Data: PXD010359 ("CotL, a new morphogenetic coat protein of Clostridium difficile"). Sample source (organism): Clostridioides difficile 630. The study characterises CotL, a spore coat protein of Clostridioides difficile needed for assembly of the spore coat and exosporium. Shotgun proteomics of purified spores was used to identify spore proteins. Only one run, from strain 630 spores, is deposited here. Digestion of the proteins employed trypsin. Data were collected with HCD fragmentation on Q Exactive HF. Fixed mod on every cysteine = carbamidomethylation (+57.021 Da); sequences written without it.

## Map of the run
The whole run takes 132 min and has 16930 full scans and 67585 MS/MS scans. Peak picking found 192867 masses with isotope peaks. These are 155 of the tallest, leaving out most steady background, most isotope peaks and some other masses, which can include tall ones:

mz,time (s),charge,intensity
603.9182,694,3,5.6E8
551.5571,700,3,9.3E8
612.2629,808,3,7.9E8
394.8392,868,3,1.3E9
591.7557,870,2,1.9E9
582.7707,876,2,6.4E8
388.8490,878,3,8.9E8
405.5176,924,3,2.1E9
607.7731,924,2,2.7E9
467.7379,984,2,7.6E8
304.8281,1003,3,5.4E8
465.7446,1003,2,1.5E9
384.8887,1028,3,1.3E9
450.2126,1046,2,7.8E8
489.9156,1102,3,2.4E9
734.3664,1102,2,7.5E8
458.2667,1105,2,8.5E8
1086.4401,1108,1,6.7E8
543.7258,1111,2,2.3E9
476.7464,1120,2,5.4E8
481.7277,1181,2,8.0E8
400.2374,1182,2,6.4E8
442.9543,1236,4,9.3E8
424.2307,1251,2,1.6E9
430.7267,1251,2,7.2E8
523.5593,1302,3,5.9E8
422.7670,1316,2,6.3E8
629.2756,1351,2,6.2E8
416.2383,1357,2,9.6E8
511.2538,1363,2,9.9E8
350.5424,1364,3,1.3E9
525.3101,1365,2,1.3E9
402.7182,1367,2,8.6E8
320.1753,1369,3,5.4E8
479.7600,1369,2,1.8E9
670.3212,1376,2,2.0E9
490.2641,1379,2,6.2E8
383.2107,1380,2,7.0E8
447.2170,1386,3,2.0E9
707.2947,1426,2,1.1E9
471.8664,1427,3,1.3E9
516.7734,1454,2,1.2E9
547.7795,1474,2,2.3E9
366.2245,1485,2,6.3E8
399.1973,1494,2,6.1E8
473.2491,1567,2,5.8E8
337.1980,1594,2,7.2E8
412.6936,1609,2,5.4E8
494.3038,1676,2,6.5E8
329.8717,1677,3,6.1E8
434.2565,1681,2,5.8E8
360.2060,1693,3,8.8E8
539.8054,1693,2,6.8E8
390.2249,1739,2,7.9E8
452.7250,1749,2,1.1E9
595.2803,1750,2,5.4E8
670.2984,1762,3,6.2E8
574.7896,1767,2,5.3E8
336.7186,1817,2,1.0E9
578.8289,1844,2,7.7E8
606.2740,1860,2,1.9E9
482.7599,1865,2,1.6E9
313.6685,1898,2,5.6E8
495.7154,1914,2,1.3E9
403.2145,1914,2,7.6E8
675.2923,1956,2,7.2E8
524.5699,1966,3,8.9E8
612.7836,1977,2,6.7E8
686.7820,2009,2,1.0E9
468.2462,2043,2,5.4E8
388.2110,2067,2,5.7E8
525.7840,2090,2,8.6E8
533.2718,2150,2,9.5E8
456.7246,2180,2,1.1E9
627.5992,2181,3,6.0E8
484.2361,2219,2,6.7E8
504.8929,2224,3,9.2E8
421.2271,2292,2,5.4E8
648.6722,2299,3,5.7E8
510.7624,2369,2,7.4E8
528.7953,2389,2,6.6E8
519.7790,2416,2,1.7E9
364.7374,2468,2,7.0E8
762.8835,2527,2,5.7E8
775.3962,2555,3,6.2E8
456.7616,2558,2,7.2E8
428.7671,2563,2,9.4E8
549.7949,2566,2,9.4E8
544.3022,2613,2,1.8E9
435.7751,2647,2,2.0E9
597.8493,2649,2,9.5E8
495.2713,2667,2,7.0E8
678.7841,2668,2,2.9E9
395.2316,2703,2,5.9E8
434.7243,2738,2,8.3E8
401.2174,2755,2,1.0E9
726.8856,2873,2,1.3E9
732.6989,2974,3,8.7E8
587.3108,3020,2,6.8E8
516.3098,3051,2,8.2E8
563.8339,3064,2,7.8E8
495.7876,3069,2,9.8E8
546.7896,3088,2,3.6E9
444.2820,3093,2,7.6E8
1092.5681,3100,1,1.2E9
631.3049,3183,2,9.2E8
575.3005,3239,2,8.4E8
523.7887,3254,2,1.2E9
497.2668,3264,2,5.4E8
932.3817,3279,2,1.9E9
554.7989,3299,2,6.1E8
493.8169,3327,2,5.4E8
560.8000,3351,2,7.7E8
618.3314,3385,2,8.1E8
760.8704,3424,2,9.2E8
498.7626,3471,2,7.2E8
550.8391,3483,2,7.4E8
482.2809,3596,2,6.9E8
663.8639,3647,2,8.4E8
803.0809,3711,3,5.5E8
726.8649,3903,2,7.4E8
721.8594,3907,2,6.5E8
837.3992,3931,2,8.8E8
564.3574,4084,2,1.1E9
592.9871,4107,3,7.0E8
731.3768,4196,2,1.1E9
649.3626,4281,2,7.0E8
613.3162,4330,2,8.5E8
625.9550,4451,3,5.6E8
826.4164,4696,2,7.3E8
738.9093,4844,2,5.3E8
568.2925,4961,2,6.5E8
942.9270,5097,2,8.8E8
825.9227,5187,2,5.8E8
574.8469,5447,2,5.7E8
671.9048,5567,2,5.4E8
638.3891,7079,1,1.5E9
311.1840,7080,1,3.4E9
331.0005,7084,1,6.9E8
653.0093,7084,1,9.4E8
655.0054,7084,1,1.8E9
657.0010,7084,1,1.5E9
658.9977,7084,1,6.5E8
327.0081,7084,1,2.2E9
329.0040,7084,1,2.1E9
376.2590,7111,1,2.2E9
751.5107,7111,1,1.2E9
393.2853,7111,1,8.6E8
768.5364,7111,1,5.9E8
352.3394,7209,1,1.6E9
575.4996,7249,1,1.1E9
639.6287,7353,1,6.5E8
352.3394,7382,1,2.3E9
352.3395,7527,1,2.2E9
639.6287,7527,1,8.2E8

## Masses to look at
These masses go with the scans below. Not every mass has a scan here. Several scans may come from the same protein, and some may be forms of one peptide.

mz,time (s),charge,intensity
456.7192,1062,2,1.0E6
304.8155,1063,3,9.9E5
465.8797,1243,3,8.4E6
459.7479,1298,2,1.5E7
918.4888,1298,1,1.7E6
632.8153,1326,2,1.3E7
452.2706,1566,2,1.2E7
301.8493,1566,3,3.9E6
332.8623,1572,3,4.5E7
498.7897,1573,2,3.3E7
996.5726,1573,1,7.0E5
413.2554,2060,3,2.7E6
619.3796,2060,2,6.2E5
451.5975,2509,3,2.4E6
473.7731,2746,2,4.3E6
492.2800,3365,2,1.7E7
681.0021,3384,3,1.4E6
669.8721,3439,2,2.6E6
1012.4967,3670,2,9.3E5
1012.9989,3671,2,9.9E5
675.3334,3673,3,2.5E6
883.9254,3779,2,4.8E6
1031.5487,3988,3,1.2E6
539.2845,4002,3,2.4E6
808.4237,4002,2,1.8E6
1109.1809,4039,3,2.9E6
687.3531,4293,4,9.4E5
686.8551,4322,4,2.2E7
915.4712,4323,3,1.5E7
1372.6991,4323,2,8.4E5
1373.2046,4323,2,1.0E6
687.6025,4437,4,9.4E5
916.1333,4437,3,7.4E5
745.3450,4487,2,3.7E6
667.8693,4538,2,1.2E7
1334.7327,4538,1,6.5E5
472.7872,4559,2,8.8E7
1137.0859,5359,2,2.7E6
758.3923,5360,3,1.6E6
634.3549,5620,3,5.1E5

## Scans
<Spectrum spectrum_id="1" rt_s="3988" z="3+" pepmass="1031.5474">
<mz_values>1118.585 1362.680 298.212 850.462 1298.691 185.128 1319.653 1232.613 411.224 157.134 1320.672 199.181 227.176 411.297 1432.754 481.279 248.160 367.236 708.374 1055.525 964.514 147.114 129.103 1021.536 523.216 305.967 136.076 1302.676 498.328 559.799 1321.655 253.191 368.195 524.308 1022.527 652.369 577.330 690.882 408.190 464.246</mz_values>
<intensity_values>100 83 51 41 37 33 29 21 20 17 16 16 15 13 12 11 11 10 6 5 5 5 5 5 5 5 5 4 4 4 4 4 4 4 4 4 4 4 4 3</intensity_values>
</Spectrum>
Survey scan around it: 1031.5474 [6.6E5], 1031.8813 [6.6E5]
What each peak is: -
Likeliest peptide: none found

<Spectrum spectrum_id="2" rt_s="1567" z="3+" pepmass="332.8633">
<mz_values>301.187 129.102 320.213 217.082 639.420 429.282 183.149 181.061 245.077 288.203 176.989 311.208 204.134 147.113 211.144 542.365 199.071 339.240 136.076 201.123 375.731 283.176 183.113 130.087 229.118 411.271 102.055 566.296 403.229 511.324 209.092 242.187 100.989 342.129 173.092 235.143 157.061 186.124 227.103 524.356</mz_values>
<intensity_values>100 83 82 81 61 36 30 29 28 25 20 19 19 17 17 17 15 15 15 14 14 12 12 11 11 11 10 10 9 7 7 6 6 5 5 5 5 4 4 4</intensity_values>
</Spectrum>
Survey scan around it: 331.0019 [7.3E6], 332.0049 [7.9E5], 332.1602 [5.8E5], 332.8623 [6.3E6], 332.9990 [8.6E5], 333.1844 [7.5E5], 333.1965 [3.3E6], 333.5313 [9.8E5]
What each peak is: 147.113 y1, 204.134 y2, 301.187 y3, 429.282 y4, 542.365 y5, 639.420 y6, 320.213 y6^2, 229.118 b2, 129.102 y1-H2O, 130.087 y1-NH3, 186.124 y2-H2O, 283.176 y3-H2O, 411.271 y4-H2O, 375.731 y7-H2O^2, 201.123 a2, 183.149 int(PI-CO), 209.092 int(EP-H2O), 211.144 int(PI), 217.082 int(DE-CO), 227.103 int(EP), 242.187 int(IK), 245.077 int(DE), 339.240 int(PIK), 342.129 int(DEP), 102.055 imm E
Likeliest peptide: LDEPIKPGK, confident
From: Spore coat protein (sipL, Q181G7)

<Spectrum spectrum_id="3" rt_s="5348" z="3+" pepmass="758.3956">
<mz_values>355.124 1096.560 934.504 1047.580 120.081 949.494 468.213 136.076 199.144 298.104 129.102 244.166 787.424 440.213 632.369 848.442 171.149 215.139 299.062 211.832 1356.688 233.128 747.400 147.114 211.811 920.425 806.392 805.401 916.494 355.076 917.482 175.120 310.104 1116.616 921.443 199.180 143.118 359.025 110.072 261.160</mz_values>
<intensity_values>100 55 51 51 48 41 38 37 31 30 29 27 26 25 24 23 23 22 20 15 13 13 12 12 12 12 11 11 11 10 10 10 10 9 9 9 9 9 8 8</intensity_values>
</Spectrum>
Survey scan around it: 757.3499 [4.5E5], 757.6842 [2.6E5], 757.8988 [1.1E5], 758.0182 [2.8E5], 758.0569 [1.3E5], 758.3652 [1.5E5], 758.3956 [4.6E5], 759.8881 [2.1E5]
What each peak is: 175.120 y1, 632.369 y6, 747.400 y7, 848.442 y8, 949.494 y9, 1096.560 y10, 1356.688 y12, 199.144 b2, 916.494 b10, 806.392 y15-NH3^2, 171.149 a2, 120.081 imm F, 136.076 imm Y
Likeliest peptide: VVIFGAGTGNPYFTTDTTAALR isolated at M+1, fairly confident
From: Uridylate kinase (pyrH, Q185S7)

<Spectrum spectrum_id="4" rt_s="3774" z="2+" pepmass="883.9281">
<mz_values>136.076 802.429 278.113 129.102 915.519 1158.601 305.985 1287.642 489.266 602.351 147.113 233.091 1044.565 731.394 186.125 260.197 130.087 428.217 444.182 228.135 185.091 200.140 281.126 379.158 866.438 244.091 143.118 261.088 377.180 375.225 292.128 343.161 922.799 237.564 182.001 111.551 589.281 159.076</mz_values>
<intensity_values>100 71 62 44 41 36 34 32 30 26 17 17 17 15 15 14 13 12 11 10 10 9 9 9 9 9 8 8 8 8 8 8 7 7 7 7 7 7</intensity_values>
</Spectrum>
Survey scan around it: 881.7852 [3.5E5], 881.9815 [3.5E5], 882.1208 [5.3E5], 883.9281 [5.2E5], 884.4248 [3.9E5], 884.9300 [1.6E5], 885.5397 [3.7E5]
What each peak is: 147.113 y1, 260.197 y2, 375.225 y3, 489.266 y4, 602.351 y5, 731.394 y6, 802.429 y7, 915.519 y8, 1044.565 y9, 1158.601 y10, 1287.642 y11, 278.113 b2, 379.158 b3, 129.102 y1-H2O, 130.087 y1-NH3, 261.088 b2-NH3, 200.140 int(LN-CO), 228.135 int(LN), 244.091 int(EN), 343.161 int(LND), 428.217 int(NEIA), 136.076 imm Y
Likeliest peptide: YNTTENEIAELNDIK, confident
From: Spore coat protein (sipL, Q181G7)

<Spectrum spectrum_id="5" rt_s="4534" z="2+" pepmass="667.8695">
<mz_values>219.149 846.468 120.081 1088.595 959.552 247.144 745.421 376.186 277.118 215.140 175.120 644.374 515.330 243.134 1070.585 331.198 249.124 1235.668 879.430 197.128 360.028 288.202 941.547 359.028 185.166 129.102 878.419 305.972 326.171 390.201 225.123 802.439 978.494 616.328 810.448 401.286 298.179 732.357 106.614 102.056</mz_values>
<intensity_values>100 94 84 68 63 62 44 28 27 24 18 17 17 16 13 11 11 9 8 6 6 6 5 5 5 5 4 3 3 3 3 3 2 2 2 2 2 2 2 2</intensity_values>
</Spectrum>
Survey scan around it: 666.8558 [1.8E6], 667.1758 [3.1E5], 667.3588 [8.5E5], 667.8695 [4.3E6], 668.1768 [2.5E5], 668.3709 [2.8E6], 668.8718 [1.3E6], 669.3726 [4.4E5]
What each peak is: 175.120 y1, 288.202 y2, 401.286 y3, 515.330 y4, 644.374 y5, 745.421 y6, 846.468 y7, 959.552 y8, 1088.595 y9, 1235.668 y10, 247.144 b2, 376.186 b3, 941.547 y8-H2O, 1070.585 y9-H2O, 219.149 a2, 197.128 int(LT-H2O), 215.140 int(LT), 225.123 int(EL-H2O), 243.134 int(EL), 249.124 int(FE-CO), 277.118 int(FE), 390.201 int(FEL), 102.056 imm E, 120.081 imm F
Likeliest peptide: VFELTTENIIR, confident
From: Uridylate kinase (pyrH, Q185S7)

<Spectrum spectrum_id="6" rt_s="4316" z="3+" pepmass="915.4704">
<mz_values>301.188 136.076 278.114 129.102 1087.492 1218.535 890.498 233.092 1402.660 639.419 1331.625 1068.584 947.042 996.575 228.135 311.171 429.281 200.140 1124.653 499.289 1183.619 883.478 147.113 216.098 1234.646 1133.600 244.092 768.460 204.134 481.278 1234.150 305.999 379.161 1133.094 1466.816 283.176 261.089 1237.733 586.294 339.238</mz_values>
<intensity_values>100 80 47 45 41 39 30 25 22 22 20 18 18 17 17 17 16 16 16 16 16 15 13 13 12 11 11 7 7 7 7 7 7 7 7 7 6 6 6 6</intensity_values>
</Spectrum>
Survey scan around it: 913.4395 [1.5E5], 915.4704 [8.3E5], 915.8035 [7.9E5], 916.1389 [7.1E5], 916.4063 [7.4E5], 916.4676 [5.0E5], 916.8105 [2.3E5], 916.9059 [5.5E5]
Against scan 4, the neutral mass is about 977.55 Da heavier. Shared peaks include that scan's b2, b3 and y1. Moved by the same mass: that scan's y2 to 1237.733 (y11 here), y4 to 1466.816 (y13 here).
What each peak is: 147.113 y1, 204.134 y2, 301.188 y3, 429.281 y4, 639.419 y6, 768.460 y7, 883.478 y8, 996.575 y9, 1124.653 y10, 1237.733 y11, 1466.816 y13, 890.498 y16^2, 947.042 y17^2, 1068.584 y19^2, 1133.094 y20^2, 1183.619 y21^2, 1234.150 y22^2, 278.114 b2, 379.161 b3, 129.102 y1-H2O, 283.176 y3-H2O, 261.089 b2-NH3, 200.140 int(LN-CO), 216.098 int(NT), 228.135 int(LN), 244.092 int(EN), 339.238 int(PIK), 136.076 imm Y, 1133.600 y20^2 isotope, 1234.646 y22^2 isotope
Likeliest peptide: YNTTENEIAELNDIKLDEPIKPGK, confident
From: Spore coat protein (sipL, Q181G7)

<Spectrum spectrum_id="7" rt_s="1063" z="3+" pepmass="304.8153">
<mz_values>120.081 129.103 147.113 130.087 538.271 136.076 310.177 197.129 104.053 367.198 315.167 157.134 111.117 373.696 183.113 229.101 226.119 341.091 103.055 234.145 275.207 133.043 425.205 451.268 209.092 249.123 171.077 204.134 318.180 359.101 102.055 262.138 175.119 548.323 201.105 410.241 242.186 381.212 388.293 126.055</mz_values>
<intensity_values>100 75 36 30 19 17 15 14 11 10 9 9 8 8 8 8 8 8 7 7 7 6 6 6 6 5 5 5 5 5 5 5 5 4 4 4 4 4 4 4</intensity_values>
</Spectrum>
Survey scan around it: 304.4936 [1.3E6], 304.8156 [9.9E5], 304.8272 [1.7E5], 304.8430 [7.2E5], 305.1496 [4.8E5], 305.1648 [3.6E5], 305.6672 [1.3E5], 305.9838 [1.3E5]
What each peak is: 147.113 y1, 310.177 y2, 538.271 y4, 129.103 y1-H2O, 130.087 y1-NH3, 104.053 imm M, 136.076 imm Y
Likeliest peptide: MDKPMYK, fairly confident
From: Uridylate kinase (pyrH, Q185S7)

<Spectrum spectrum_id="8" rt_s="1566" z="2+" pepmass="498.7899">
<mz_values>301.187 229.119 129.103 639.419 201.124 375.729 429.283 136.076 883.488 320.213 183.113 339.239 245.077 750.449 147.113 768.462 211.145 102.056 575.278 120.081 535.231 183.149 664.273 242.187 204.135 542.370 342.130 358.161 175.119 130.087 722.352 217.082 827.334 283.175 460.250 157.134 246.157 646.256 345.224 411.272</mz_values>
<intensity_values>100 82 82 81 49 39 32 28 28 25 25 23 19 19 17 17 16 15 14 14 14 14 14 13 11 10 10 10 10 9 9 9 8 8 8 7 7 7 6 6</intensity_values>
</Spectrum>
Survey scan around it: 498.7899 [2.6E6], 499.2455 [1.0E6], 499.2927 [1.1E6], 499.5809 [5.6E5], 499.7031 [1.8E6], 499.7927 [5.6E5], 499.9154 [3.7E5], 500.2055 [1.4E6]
The same neutral mass as scan 2, in a different charge state and at about the same time. Shared peaks include scan 2's b2, y1, y2, y3, y4, y5, y6 and y6^2.
What each peak is: 147.113 y1, 204.135 y2, 301.187 y3, 429.283 y4, 542.370 y5, 639.419 y6, 320.213 y6^2, 768.462 y7, 883.488 y8, 229.119 b2, 358.161 b3, 129.103 y1-H2O, 130.087 y1-NH3, 283.175 y3-H2O, 411.272 y4-H2O, 750.449 y7-H2O, 375.729 y7-H2O^2, 201.124 a2, 183.149 int(PI-CO), 211.145 int(PI), 217.082 int(DE-CO), 242.187 int(IK), 245.077 int(DE), 339.239 int(PIK), 342.130 int(DEP), 102.056 imm E
Likeliest peptide: LDEPIKPGK, confident
From: Spore coat protein (sipL, Q181G7)
Probably mixed in: ASDFDDAVR (2+, m/z 498.22): 175.119 y1, 345.224 y3, 460.250 y4, 575.278 y5, 722.352 y6

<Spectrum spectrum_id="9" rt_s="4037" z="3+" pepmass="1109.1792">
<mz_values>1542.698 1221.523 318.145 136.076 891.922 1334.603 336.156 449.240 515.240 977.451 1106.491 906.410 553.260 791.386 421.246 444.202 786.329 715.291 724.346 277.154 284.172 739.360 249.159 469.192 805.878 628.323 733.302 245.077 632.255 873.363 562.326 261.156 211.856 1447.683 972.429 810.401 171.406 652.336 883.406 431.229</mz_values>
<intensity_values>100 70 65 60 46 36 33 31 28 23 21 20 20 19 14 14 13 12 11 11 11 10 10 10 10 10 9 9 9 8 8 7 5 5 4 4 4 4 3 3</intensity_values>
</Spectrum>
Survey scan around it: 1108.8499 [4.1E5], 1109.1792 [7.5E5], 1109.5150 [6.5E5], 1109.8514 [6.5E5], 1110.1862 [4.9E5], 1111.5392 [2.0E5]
What each peak is: -
Likeliest peptide: not identified

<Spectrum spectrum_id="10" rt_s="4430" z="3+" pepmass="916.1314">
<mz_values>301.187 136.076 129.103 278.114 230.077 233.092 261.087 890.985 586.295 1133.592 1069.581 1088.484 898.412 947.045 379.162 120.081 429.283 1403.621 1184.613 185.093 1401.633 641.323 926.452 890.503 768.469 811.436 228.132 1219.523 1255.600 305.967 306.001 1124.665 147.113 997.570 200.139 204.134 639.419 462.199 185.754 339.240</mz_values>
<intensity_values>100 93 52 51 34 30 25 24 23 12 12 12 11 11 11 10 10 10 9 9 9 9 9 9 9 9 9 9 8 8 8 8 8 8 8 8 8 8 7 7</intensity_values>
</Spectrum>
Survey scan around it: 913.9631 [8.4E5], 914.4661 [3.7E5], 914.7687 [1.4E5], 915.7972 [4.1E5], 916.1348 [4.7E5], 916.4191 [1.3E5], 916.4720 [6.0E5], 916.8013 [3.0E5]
What each peak is: 147.113 y1, 204.134 y2, 301.187 y3, 429.283 y4, 639.419 y6, 768.469 y7, 1124.665 y10, 890.503 y16^2, 947.045 y17^2, 1133.592 y20^2, 278.114 b2, 379.162 b3, 129.103 y1-H2O, 261.087 b2-NH3, 462.199 b4-H2O, 230.077 int(ND), 339.240 int(PIK), 136.076 imm Y
Likeliest peptide: YNTTEN[+0.9840]EIAELNDIKLDEPIKPGK isolated at M+1, tentative or YNTTENEIAELN[+0.9840]DIKLDEPIKPGK isolated at M+1, doubtful
From: Spore coat protein (sipL, Q181G7)

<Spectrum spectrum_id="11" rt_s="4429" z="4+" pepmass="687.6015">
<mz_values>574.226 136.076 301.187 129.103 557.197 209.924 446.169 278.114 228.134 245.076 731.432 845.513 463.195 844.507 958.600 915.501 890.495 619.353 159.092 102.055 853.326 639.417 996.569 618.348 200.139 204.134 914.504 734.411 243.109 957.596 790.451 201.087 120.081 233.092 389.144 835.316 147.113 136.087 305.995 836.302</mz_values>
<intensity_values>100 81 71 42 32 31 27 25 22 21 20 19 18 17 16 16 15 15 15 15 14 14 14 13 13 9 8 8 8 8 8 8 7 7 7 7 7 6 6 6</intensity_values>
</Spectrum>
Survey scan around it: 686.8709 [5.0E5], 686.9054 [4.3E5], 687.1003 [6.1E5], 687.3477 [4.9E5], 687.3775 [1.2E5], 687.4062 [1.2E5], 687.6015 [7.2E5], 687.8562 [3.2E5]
What each peak is: 147.113 y1, 204.134 y2, 301.187 y3, 639.417 y6, 996.569 y9, 790.451 y14^2, 890.495 y16^2, 278.114 b2, 853.326 b7, 129.103 y1-H2O, 835.316 b7-H2O, 836.302 b7-NH3, 102.055 imm E, 136.076 imm Y
Likeliest peptide: YNTTEN[+0.9840]EIAELNDIKLDEPIKPGK isolated at M+2, leaning or YN[+0.9840]TTENEIAELNDIKLDEPIKPGK isolated at M+2, doubtful
From: Spore coat protein (sipL, Q181G7)

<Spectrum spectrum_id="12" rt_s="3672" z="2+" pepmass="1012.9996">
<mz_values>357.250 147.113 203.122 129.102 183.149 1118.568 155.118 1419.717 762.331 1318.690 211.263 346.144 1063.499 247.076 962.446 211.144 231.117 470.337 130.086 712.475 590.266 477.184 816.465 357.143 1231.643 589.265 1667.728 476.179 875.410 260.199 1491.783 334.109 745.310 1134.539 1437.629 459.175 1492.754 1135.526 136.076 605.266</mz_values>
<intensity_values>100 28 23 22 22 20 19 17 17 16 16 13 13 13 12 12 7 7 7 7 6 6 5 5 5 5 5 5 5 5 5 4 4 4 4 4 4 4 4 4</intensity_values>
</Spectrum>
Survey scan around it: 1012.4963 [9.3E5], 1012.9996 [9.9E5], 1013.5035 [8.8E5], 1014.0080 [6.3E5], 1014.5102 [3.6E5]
What each peak is: 147.113 y1, 260.199 y2, 357.250 y3, 470.337 y4, 712.475 y6, 1118.568 y9, 1231.643 y10, 1318.690 y11, 1419.717 y12, 231.117 b2, 346.144 b3, 605.266 b6, 1667.728 b15, 129.102 y1-H2O, 130.086 y1-NH3, 203.122 a2, 183.149 int(IP-CO), 211.144 int(IP), 247.076 int(MD), 334.109 int(MDS)
Likeliest peptide: VMDSTATSLCMDNKIPIK isolated at M+1, confident
From: Uridylate kinase (pyrH, Q185S7)

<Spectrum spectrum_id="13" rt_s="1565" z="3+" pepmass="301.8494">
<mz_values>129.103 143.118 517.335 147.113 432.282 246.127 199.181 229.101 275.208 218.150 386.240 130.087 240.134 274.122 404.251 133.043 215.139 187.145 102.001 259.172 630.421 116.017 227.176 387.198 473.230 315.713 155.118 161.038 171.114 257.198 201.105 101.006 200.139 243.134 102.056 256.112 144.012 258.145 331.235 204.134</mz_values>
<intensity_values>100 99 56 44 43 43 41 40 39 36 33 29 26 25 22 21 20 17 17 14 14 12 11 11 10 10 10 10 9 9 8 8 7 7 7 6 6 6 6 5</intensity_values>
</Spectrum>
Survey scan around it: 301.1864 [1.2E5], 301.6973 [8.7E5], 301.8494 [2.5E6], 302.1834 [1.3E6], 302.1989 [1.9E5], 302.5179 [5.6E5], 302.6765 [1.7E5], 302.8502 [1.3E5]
What each peak is: 147.113 y1, 275.208 y2, 404.251 y3, 517.335 y4, 259.172 y4^2, 630.421 y5, 315.713 y5^2, 274.122 b2, 129.103 y1-H2O, 130.087 y1-NH3, 257.198 y2-H2O, 386.240 y3-H2O, 256.112 b2-H2O, 133.043 a1, 246.127 a2, 102.056 imm E
Likeliest peptide: CLILEKK, confident
From: Spore coat protein (sipL, Q181G7)

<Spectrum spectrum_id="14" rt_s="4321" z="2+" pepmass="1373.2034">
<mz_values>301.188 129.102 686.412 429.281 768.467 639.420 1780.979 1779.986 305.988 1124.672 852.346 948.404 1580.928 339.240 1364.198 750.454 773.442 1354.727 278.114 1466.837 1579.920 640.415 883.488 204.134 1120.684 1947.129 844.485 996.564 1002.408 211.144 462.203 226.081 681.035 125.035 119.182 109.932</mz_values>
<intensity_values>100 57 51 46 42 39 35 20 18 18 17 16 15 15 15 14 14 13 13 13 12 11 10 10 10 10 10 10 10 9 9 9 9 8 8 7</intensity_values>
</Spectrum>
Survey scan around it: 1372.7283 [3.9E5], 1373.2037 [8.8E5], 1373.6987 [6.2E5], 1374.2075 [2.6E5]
What each peak is: 204.134 y2, 301.188 y3, 429.281 y4, 639.420 y6, 768.467 y7, 883.488 y8, 996.564 y9, 1124.672 y10, 1466.837 y13, 1579.920 y14, 1779.986 y16, 278.114 b2, 852.346 b7, 129.102 y1-H2O, 750.454 y7-H2O, 462.203 b4-H2O, 948.404 b8-NH3, 1364.198 parent-NH3^2, 211.144 int(PI), 339.240 int(PIK), 1580.928 y14 isotope, 1780.979 y16 isotope
Likeliest peptide: YNTTENEIAELNDIKLDEPIKPGK isolated at M+1, confident
From: Spore coat protein (sipL, Q181G7)

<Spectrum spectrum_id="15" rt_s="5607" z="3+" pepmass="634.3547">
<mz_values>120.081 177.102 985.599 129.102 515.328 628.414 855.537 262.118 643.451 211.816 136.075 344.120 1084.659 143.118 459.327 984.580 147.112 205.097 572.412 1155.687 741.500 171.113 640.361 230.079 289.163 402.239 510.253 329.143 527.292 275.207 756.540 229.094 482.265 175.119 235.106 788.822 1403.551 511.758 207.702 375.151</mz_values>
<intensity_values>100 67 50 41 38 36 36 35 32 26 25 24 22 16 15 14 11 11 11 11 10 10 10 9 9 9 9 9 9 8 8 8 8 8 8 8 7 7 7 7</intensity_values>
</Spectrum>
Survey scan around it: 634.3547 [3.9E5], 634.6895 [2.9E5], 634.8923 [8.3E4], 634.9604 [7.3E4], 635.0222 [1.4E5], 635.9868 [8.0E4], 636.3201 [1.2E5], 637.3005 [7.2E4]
What each peak is: 147.112 y1, 275.207 y2, 459.327 y4, 572.412 y5, 643.451 y6, 756.540 y7, 985.599 y9, 1084.659 y10, 205.097 b2, 262.118 b3, 129.102 y1-H2O, 177.102 a2, 143.118 int(GI-CO), 171.113 int(GI), 229.094 int(NN), 329.143 int(NDV), 344.120 int(NND), 120.081 imm F
Likeliest peptide: GFGINNDVVNDIAIAIKK, confident
From: Uridylate kinase (pyrH, Q185S7)

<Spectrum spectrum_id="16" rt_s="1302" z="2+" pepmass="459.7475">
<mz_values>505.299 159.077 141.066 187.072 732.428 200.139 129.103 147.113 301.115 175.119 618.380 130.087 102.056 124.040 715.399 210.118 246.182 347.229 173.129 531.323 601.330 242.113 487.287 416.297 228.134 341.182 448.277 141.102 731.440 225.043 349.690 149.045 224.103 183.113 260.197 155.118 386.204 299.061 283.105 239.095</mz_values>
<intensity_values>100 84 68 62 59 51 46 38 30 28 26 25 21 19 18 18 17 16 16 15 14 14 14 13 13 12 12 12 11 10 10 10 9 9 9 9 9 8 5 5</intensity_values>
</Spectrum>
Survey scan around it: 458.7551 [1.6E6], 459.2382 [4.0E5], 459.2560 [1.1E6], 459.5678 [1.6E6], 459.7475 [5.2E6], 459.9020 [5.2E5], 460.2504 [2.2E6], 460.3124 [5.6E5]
What each peak is: 147.113 y1, 246.182 y2, 347.229 y3, 448.277 y4, 505.299 y5, 618.380 y6, 732.428 y7, 187.072 b2, 301.115 b3, 129.103 y1-H2O, 130.087 y1-NH3, 487.287 y5-H2O, 715.399 y7-NH3, 283.105 b3-H2O, 159.077 a2, 200.139 int(NI-CO), 228.134 int(NI), 386.204 int(NIGT), 102.056 imm E
Likeliest peptide: GENIGTTVK, confident
From: Uridylate kinase (pyrH, Q185S7)

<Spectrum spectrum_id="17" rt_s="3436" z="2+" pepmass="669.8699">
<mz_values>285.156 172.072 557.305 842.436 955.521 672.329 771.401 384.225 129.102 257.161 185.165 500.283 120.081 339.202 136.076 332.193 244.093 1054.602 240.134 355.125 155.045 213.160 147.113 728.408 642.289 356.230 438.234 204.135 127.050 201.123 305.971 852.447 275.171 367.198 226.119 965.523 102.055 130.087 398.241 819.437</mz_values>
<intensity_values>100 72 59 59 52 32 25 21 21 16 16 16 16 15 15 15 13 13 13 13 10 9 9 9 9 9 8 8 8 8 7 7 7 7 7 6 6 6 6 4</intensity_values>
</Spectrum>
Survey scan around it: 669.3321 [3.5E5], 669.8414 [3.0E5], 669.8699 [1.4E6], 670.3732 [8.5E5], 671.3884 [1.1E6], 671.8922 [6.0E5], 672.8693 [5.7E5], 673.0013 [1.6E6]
What each peak is: 147.113 y1, 204.135 y2, 275.171 y3, 332.193 y4, 500.283 y6, 557.305 y7, 672.329 y8, 771.401 y9, 842.436 y10, 955.521 y11, 172.072 b2, 285.156 b3, 384.225 b4, 129.102 y1-H2O, 130.087 y1-NH3, 155.045 b2-NH3, 367.198 b4-NH3, 257.161 a3, 356.230 a4, 185.165 int(LV-CO), 213.160 int(LV), 226.119 int(GPA)
Likeliest peptide: GNLVIAVDGPAGAGK, confident
From: Cytidylate kinase (cmk, Q187C4)

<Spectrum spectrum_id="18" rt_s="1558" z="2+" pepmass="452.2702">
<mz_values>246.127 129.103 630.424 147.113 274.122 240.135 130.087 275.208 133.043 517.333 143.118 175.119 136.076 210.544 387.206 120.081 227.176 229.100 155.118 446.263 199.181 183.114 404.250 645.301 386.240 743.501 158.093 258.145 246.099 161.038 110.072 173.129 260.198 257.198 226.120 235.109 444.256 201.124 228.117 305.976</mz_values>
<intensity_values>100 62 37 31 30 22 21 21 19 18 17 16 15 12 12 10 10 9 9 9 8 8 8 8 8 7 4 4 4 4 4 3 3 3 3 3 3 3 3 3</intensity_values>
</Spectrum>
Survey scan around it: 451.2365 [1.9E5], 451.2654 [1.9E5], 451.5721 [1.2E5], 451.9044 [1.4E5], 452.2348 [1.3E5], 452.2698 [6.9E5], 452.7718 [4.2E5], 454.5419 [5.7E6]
The same neutral mass as scan 13, in a different charge state and at about the same time. Shared peaks include scan 13's b2, y1, y2, y3, y4 and y5.
What each peak is: 147.113 y1, 275.208 y2, 404.250 y3, 517.333 y4, 630.424 y5, 743.501 y6, 274.122 b2, 387.206 b3, 129.103 y1-H2O, 130.087 y1-NH3, 257.198 y2-H2O, 386.240 y3-H2O, 133.043 a1, 246.127 a2, 199.181 int(LI-CO), 227.176 int(LI), 240.135 int(EK-H2O), 258.145 int(EK)
Likeliest peptide: CLILEKK, confident
From: Spore coat protein (sipL, Q181G7)

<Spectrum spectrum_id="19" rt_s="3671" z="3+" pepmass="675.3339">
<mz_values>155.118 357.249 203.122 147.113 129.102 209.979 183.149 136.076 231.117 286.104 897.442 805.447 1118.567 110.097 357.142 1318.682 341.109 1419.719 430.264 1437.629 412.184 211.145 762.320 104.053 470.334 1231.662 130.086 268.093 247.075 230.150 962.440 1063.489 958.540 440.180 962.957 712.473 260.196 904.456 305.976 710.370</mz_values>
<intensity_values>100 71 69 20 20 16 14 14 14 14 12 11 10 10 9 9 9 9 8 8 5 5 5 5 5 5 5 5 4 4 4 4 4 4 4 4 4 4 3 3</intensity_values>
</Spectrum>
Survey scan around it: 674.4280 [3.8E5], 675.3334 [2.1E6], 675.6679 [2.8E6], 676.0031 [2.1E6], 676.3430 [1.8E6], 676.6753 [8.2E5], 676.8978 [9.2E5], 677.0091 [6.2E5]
What each peak is: 147.113 y1, 260.196 y2, 357.249 y3, 470.334 y4, 712.473 y6, 958.540 y8, 1118.567 y9, 1231.662 y10, 1318.682 y11, 1419.719 y12, 710.370 y12^2, 897.442 y16^2, 962.957 y17^2, 231.117 b2, 129.102 y1-H2O, 130.086 y1-NH3, 203.122 a2, 183.149 int(IP-CO), 211.145 int(IP), 247.075 int(MD), 104.053 imm M
Likeliest peptide: VMDSTATSLCMDNKIPIK, confident
From: Uridylate kinase (pyrH, Q185S7)

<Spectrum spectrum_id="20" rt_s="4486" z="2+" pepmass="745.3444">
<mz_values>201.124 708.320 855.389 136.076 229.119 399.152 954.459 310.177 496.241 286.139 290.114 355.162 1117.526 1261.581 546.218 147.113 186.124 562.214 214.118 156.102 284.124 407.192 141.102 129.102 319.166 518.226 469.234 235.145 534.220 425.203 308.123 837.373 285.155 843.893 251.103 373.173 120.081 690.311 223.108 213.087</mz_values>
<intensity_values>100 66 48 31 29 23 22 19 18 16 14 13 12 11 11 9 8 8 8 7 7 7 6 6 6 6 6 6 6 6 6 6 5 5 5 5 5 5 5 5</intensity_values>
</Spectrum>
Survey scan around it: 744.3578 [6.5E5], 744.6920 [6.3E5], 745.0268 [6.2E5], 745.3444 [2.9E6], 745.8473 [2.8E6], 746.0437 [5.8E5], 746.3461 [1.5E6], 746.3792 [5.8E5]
What each peak is: 147.113 y1, 310.177 y2, 425.203 y3, 496.241 y4, 708.320 y6, 855.389 y7, 954.459 y8, 1117.526 y9, 1261.581 y11, 229.119 b2, 286.139 b3, 373.173 b4, 129.102 y1-H2O, 407.192 y3-H2O, 690.311 y6-H2O, 837.373 y7-H2O, 355.162 b4-H2O, 518.226 b5-H2O, 201.124 a2, 213.087 int(PD), 223.108 int(SY-CO), 251.103 int(SY), 284.124 int(PDA), 290.114 int(GSY-H2O), 308.123 int(GSY), 399.152 int(PDAD), 562.214 int(PDADY), 120.081 imm F, 136.076 imm Y
Likeliest peptide: DIGSYVFPDADYK, confident
From: Cytidylate kinase (cmk, Q187C4)

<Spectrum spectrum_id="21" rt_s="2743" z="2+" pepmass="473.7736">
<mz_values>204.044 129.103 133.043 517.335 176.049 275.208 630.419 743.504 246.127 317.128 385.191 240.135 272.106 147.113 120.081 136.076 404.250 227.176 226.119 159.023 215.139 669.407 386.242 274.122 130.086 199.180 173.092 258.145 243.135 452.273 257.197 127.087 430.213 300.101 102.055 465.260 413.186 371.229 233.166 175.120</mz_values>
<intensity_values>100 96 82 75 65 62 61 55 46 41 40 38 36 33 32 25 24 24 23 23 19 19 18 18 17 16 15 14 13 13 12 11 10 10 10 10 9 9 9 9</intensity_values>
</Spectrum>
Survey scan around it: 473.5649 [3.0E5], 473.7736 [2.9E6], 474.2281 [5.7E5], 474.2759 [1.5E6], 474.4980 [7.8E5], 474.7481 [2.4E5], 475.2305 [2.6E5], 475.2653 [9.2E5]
Against scan 13, this peptide measures about 43.01 Da heavier. Shared peaks include that scan's y1, y2, y3, y4 and y5. Moved by the same mass: that scan's b2 to 317.128.
What each peak is: 147.113 y1, 275.208 y2, 404.250 y3, 517.335 y4, 630.419 y5, 743.504 y6, 204.044 b1, 317.128 b2, 430.213 b3, 129.103 y1-H2O, 130.086 y1-NH3, 257.197 y2-H2O, 386.242 y3-H2O, 176.049 a1, 465.260 parent-NH3^2, 199.180 int(LI-CO), 215.139 int(LE-CO), 227.176 int(LI), 240.135 int(EK-H2O), 243.135 int(LE), 258.145 int(EK), 371.229 int(LEK), 102.055 imm E, 133.043 imm C(cam)
Likeliest peptide: [+43.0058]-CLILEKK, fairly confident
From: Spore coat protein (sipL, Q181G7)

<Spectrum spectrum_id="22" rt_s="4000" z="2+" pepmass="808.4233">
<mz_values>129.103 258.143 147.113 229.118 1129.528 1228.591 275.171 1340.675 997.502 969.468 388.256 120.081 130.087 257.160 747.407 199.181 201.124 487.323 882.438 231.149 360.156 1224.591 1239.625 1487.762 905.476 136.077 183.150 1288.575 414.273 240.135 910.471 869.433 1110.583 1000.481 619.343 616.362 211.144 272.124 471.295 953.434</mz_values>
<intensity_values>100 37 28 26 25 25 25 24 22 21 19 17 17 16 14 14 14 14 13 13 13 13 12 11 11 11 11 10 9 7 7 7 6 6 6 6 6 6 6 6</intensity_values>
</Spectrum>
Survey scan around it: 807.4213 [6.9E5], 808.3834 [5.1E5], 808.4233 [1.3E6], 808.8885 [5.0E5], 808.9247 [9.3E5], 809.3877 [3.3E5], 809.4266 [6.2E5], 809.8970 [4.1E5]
What each peak is: 147.113 y1, 275.171 y2, 388.256 y3, 487.323 y4, 616.362 y5, 747.407 y6, 910.471 y7, 997.502 y8, 1110.583 y9, 1239.625 y10, 1340.675 y11, 1487.762 y12, 619.343 b5, 869.433 b7, 1000.481 b8, 1129.528 b9, 1228.591 b10, 129.103 y1-H2O, 130.087 y1-NH3, 257.160 y2-H2O, 258.143 y2-NH3, 201.124 int(LS), 360.156 int(MEV), 120.081 imm F, 136.077 imm Y
Likeliest peptide: KFTELSYMEVIQK, confident
From: Uridylate kinase (pyrH, Q185S7)
Probably mixed in: IDVGDFSYM[+15.9949]TGPAVK (2+, m/z 808.39): 229.118 b2, 414.273 y4, 471.295 y5, 882.438 y8, 969.468 y9

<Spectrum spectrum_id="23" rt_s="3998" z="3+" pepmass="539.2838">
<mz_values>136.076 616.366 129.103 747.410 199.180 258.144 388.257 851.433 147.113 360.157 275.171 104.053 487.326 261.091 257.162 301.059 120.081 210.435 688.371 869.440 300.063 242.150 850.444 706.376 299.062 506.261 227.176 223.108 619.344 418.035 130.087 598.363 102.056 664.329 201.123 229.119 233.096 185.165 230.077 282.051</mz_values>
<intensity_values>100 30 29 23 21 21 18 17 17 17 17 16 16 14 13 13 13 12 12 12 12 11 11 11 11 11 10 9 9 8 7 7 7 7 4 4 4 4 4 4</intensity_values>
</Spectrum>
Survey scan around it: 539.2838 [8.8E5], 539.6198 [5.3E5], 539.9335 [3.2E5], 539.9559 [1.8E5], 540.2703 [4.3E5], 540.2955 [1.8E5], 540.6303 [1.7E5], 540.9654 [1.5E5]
The same neutral mass as scan 22, in a different charge state and at about the same time. Recurring here: scan 22's b5, b7, y1, y2, y3, y4, y5 and y6.
What each peak is: 147.113 y1, 275.171 y2, 388.257 y3, 487.326 y4, 616.366 y5, 747.410 y6, 506.261 b4, 619.344 b5, 706.376 b6, 869.440 b7, 129.103 y1-H2O, 130.087 y1-NH3, 257.162 y2-H2O, 258.144 y2-NH3, 598.363 y5-H2O, 688.371 b6-H2O, 851.433 b7-H2O, 201.123 int(LS), 229.119 int(EV), 233.096 int(ME-CO), 242.150 int(IQ), 261.091 int(ME), 360.157 int(MEV), 102.056 imm E, 104.053 imm M, 120.081 imm F, 136.076 imm Y
Likeliest peptide: KFTELSYMEVIQK, confident
From: Uridylate kinase (pyrH, Q185S7)

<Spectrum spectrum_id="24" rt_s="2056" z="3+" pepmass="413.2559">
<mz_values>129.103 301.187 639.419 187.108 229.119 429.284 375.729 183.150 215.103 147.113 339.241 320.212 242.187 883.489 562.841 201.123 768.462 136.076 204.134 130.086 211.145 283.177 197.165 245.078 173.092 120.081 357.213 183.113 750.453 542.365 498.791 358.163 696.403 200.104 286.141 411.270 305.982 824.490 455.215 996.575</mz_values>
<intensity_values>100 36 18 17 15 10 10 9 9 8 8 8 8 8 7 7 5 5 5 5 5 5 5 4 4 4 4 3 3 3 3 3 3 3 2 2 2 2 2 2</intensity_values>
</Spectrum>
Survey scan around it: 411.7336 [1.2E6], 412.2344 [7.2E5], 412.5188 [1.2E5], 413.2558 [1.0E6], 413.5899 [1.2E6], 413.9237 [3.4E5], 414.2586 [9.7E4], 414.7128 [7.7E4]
Relative to scan 2, this peptide measures about 241.18 Da heavier. The peaks in common include that scan's y1, y2, y3, y4, y5, y6 and y6^2.
What each peak is: 147.113 y1, 204.134 y2, 301.187 y3, 429.284 y4, 542.365 y5, 639.419 y6, 320.212 y6^2, 768.462 y7, 883.489 y8, 996.575 y9, 498.791 y9^2, 562.841 y10^2, 242.187 b2, 129.103 y1-H2O, 130.086 y1-NH3, 187.108 y2-NH3, 283.177 y3-H2O, 411.270 y4-H2O, 750.453 y7-H2O, 375.729 y7-H2O^2, 183.150 int(PI-CO), 201.123 int(LD-CO), 211.145 int(PI), 229.119 int(LD), 245.078 int(DE), 339.241 int(PIK), 357.213 int(KLD), 358.163 int(LDE), 455.215 int(LDEP)
Likeliest peptide: IKLDEPIKPGK, confident
From: Spore coat protein (sipL, Q181G7)

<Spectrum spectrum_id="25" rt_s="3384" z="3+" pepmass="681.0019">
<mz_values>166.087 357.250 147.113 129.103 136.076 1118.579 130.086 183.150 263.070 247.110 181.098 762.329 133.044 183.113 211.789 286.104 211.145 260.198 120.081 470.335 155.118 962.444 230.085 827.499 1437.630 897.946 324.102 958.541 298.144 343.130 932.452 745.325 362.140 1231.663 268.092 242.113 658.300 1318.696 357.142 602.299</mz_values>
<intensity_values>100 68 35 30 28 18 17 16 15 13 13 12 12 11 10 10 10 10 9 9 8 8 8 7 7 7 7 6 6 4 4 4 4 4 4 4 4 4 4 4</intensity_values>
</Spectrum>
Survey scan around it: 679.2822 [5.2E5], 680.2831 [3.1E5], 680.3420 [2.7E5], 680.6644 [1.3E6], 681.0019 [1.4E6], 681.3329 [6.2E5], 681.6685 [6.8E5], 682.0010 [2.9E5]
What each peak is: 147.113 y1, 260.198 y2, 357.250 y3, 470.335 y4, 827.499 y7, 958.541 y8, 1118.579 y9, 1231.663 y10, 1318.696 y11, 247.110 b2, 362.140 b3, 129.103 y1-H2O, 130.086 y1-NH3, 962.444 y17-NH3^2, 183.113 b2-CH4SO, 133.044 imm C(cam)
Likeliest peptide: VM[+15.9949]DSTATSLCMDNKIPIK isolated at M+1, confident
From: Uridylate kinase (pyrH, Q185S7)

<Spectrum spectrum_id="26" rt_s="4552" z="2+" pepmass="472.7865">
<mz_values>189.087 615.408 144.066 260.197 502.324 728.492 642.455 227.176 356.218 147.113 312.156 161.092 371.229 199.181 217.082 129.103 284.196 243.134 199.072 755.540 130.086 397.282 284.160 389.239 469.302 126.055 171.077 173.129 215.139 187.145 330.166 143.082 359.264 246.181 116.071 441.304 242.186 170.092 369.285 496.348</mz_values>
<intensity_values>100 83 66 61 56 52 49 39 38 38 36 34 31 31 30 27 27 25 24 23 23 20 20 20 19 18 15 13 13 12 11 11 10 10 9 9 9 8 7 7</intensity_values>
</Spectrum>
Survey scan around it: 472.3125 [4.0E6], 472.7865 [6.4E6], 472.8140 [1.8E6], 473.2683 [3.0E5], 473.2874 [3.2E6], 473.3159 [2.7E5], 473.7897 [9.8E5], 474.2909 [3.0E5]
What each peak is: 147.113 y1, 389.239 y3, 502.324 y4, 615.408 y5, 728.492 y6, 217.082 b2, 330.166 b3, 129.103 y1-H2O, 130.086 y1-NH3, 371.229 y3-H2O, 199.072 b2-H2O, 312.156 b3-H2O, 189.087 a2, 199.181 int(IL-CO), 215.139 int(IE-CO), 227.176 int(IL), 243.134 int(IE), 356.218 int(IIE), 469.302 int(LIIE)
Likeliest peptide: TDILIIEK, tentative or TDILIEIK, doubtful
The peaks leave doubt about the order of one residue pair.
From: Anti-bacteriophage protein A/HamA C-terminal domain-containing protein (KRQ00_001861, A0A9P3TXA1), if the peptide is right

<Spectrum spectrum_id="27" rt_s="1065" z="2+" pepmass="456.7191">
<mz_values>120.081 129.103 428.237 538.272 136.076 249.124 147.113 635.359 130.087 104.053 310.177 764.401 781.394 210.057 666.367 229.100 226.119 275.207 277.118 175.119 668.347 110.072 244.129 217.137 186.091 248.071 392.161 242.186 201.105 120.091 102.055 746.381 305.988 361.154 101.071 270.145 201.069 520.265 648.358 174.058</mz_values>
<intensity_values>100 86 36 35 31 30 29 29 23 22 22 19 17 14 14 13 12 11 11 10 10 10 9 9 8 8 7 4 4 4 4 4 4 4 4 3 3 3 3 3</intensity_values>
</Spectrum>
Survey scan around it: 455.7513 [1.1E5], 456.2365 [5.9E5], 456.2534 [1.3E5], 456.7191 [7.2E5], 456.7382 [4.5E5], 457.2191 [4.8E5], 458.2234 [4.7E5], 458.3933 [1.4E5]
The same neutral mass as scan 7, at another charge and at about the same time. The peaks in common include that scan's y1, y2 and y4.
What each peak is: 147.113 y1, 310.177 y2, 538.272 y4, 666.367 y5, 781.394 y6, 129.103 y1-H2O, 130.087 y1-NH3, 104.053 imm M, 136.076 imm Y
Likeliest peptide: MDKPMYK, confident
From: Uridylate kinase (pyrH, Q185S7)

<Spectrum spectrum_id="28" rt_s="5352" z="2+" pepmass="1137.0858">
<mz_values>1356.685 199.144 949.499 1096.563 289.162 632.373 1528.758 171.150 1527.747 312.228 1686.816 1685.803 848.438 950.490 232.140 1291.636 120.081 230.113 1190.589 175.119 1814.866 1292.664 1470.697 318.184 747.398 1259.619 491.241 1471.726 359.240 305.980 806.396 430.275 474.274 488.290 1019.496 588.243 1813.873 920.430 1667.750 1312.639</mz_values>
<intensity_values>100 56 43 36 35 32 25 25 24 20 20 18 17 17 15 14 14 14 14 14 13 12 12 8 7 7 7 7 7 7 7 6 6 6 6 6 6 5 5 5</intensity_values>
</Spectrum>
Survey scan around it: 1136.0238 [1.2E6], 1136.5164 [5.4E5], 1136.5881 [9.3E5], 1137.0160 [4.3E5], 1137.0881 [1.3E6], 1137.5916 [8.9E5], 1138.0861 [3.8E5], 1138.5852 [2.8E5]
What each peak is: 175.119 y1, 359.240 y3, 430.275 y4, 632.373 y6, 747.398 y7, 848.438 y8, 949.499 y9, 1096.563 y10, 1259.619 y11, 1356.685 y12, 1527.747 y14, 1685.803 y16, 1813.873 y18, 199.144 b2, 312.228 b3, 806.396 y15-NH3^2, 171.150 a2, 230.113 int(AGT), 318.184 int(IFG), 120.081 imm F, 1528.758 y14 isotope, 1686.816 y16 isotope, 1814.866 y18 isotope
Likeliest peptide: VVIFGAGTGNPYFTTDTTAALR isolated at M+1, confident
From: Uridylate kinase (pyrH, Q185S7)

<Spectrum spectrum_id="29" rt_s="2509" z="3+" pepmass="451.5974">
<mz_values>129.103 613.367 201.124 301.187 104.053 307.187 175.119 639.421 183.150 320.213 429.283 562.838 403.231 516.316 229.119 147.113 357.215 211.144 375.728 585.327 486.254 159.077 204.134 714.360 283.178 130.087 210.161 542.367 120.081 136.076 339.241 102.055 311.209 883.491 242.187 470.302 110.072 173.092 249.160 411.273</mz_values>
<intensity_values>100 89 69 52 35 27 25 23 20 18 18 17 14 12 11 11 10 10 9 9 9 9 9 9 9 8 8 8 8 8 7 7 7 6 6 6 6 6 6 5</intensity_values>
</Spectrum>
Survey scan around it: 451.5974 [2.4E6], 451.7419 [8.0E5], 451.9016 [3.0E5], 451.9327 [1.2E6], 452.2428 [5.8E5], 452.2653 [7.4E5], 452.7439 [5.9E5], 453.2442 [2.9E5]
Relative to scan 24, the neutral mass is about 115.02 Da heavier. Shared peaks include scan 24's y2, y3, y4, y5, y6, y6^2, y8 and y10^2. Shifted by that mass: that scan's b2 to 357.215 (b3 here).
What each peak is: 147.113 y1, 204.134 y2, 301.187 y3, 429.283 y4, 542.367 y5, 639.421 y6, 320.213 y6^2, 883.491 y8, 562.838 y10^2, 229.119 b2, 357.215 b3, 470.302 b4, 585.327 b5, 129.103 y1-H2O, 130.087 y1-NH3, 283.178 y3-H2O, 411.273 y4-H2O, 375.728 y7-H2O^2, 201.124 a2, 183.150 int(PI-CO), 211.144 int(PI), 242.187 int(IK), 339.241 int(PIK), 486.254 int(KLDE), 102.055 imm E
Likeliest peptide: DIKLDEPIKPGK, confident
From: Spore coat protein (sipL, Q181G7)

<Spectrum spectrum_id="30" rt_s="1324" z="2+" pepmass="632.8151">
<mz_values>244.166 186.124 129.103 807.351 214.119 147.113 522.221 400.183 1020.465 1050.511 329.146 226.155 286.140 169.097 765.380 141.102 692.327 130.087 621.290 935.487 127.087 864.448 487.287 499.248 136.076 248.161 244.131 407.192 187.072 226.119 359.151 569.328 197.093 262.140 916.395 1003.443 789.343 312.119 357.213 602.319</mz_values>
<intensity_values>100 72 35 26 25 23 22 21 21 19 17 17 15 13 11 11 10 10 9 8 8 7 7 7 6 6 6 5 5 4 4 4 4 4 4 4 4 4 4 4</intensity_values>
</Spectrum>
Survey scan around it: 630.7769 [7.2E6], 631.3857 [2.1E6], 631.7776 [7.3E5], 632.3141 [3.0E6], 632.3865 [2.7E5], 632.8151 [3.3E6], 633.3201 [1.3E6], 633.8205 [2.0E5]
What each peak is: 147.113 y1, 244.166 y2, 487.287 y4, 602.319 y5, 765.380 y6, 864.448 y7, 935.487 y8, 1050.511 y9, 214.119 b2, 329.146 b3, 400.183 b4, 499.248 b5, 1020.465 b9, 129.103 y1-H2O, 130.087 y1-NH3, 226.155 y2-H2O, 197.093 b2-NH3, 312.119 b3-NH3, 1003.443 b9-NH3, 186.124 a2, 187.072 int(DA), 244.131 int(DK), 286.140 int(VDA), 407.192 int(YDK), 522.221 int(YDKD), 136.076 imm Y
Likeliest peptide: NVDAVYDKDPK isolated at M+1, confident
From: Uridylate kinase (pyrH, Q185S7)

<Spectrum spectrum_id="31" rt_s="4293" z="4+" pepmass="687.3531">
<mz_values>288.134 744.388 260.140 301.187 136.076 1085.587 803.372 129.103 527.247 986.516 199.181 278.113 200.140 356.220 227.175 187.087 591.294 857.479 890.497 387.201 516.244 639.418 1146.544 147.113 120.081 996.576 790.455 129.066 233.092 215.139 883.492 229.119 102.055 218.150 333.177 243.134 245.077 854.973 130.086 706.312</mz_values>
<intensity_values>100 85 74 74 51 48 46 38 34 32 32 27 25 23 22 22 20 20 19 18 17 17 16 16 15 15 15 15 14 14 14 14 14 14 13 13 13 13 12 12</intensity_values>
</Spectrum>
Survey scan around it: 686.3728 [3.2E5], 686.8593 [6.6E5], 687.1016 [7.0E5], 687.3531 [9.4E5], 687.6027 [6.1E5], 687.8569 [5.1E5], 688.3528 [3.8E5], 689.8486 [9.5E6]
What each peak is: 147.113 y1, 301.187 y3, 639.418 y6, 883.492 y8, 996.576 y9, 790.455 y14^2, 854.973 y15^2, 890.497 y16^2, 278.113 b2, 129.103 y1-H2O, 130.086 y1-NH3, 102.055 imm E, 136.076 imm Y
Likeliest peptide: YNTTEN[+0.9840]EIAELNDIKLDEPIKPGK isolated at M+1, tentative or YNTTENEIAELNDIKLDEPIKPGK isolated at M+2, doubtful
The 1 Da shift has two readings: isotope or deamidation.
From: Spore coat protein (sipL, Q181G7)

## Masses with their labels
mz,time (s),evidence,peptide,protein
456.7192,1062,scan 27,MDKPMYK,pyrH
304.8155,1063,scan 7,MDKPMYK,pyrH
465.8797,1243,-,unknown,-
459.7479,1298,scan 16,GENIGTTVK,pyrH
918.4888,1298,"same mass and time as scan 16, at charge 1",GENIGTTVK,pyrH
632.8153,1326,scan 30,NVDAVYDKDPK isolated at M+1,pyrH
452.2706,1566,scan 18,CLILEKK,sipL
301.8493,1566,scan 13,CLILEKK,sipL
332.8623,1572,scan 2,LDEPIKPGK,sipL
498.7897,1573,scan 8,LDEPIKPGK,sipL
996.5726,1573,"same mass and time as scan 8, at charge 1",LDEPIKPGK,sipL
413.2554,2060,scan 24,IKLDEPIKPGK,sipL
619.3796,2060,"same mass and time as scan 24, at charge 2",IKLDEPIKPGK,sipL
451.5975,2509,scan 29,DIKLDEPIKPGK,sipL
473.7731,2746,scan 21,[+43.0058]-CLILEKK,sipL
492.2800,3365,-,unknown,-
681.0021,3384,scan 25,VM[+15.9949]DSTATSLCMDNKIPIK isolated at M+1,pyrH
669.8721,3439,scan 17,GNLVIAVDGPAGAGK,cmk
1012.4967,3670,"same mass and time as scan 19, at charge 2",VMDSTATSLCMDNKIPIK,pyrH
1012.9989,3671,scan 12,VMDSTATSLCMDNKIPIK isolated at M+1,pyrH
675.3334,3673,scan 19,VMDSTATSLCMDNKIPIK,pyrH
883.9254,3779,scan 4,YNTTENEIAELNDIK,sipL
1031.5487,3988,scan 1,unknown,-
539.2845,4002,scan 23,KFTELSYMEVIQK,pyrH
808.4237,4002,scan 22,KFTELSYMEVIQK,pyrH
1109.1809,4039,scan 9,unknown,-
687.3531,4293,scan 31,YNTTEN[+0.9840]EIAELNDIKLDEPIKPGK isolated at M+1 (uncertain),sipL
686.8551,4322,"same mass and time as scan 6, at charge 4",YNTTENEIAELNDIKLDEPIKPGK,sipL
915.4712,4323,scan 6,YNTTENEIAELNDIKLDEPIKPGK,sipL
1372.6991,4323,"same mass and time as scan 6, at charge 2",YNTTENEIAELNDIKLDEPIKPGK,sipL
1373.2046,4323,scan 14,YNTTENEIAELNDIKLDEPIKPGK isolated at M+1,sipL
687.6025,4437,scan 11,YNTTEN[+0.9840]EIAELNDIKLDEPIKPGK isolated at M+2 (uncertain),sipL
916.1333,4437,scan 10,YNTTEN[+0.9840]EIAELNDIKLDEPIKPGK isolated at M+1 (uncertain),sipL
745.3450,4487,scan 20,DIGSYVFPDADYK,cmk
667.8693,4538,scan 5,VFELTTENIIR,pyrH
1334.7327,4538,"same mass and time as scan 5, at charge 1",VFELTTENIIR,pyrH
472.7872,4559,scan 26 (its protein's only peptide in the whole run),TDILIIEK (uncertain),"Anti-bacteriophage protein A/HamA C-terminal domain-containing protein (A0A9P3TXA1), if the peptide is right (rests on one peptide)"
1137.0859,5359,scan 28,VVIFGAGTGNPYFTTDTTAALR isolated at M+1,pyrH
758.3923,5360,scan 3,VVIFGAGTGNPYFTTDTTAALR isolated at M+1,pyrH
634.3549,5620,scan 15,GFGINNDVVNDIAIAIKK,pyrH

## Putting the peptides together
- Scans 2, 4, 6, 8, 10, 11, 13, 14, 18, 21, 24, 29 and 31: 6 peptides of Spore coat protein (sipL, Q181G7). These scans cover residues 481-511 of its 516 residues.
- Scans 3, 5, 7, 12, 15, 16, 19, 22, 23, 25, 27, 28 and 30: 8 peptides of Uridylate kinase (pyrH, Q185S7). These scans cover residues 1-7, 23-40, 126-147, 161-171, 178-190, 194-222 and 226-234 of its 234 residues.
- Scans 17 and 20: 2 peptides of Cytidylate kinase (cmk, Q187C4). These scans cover residues 2-16 and 126-138 of its 216 residues.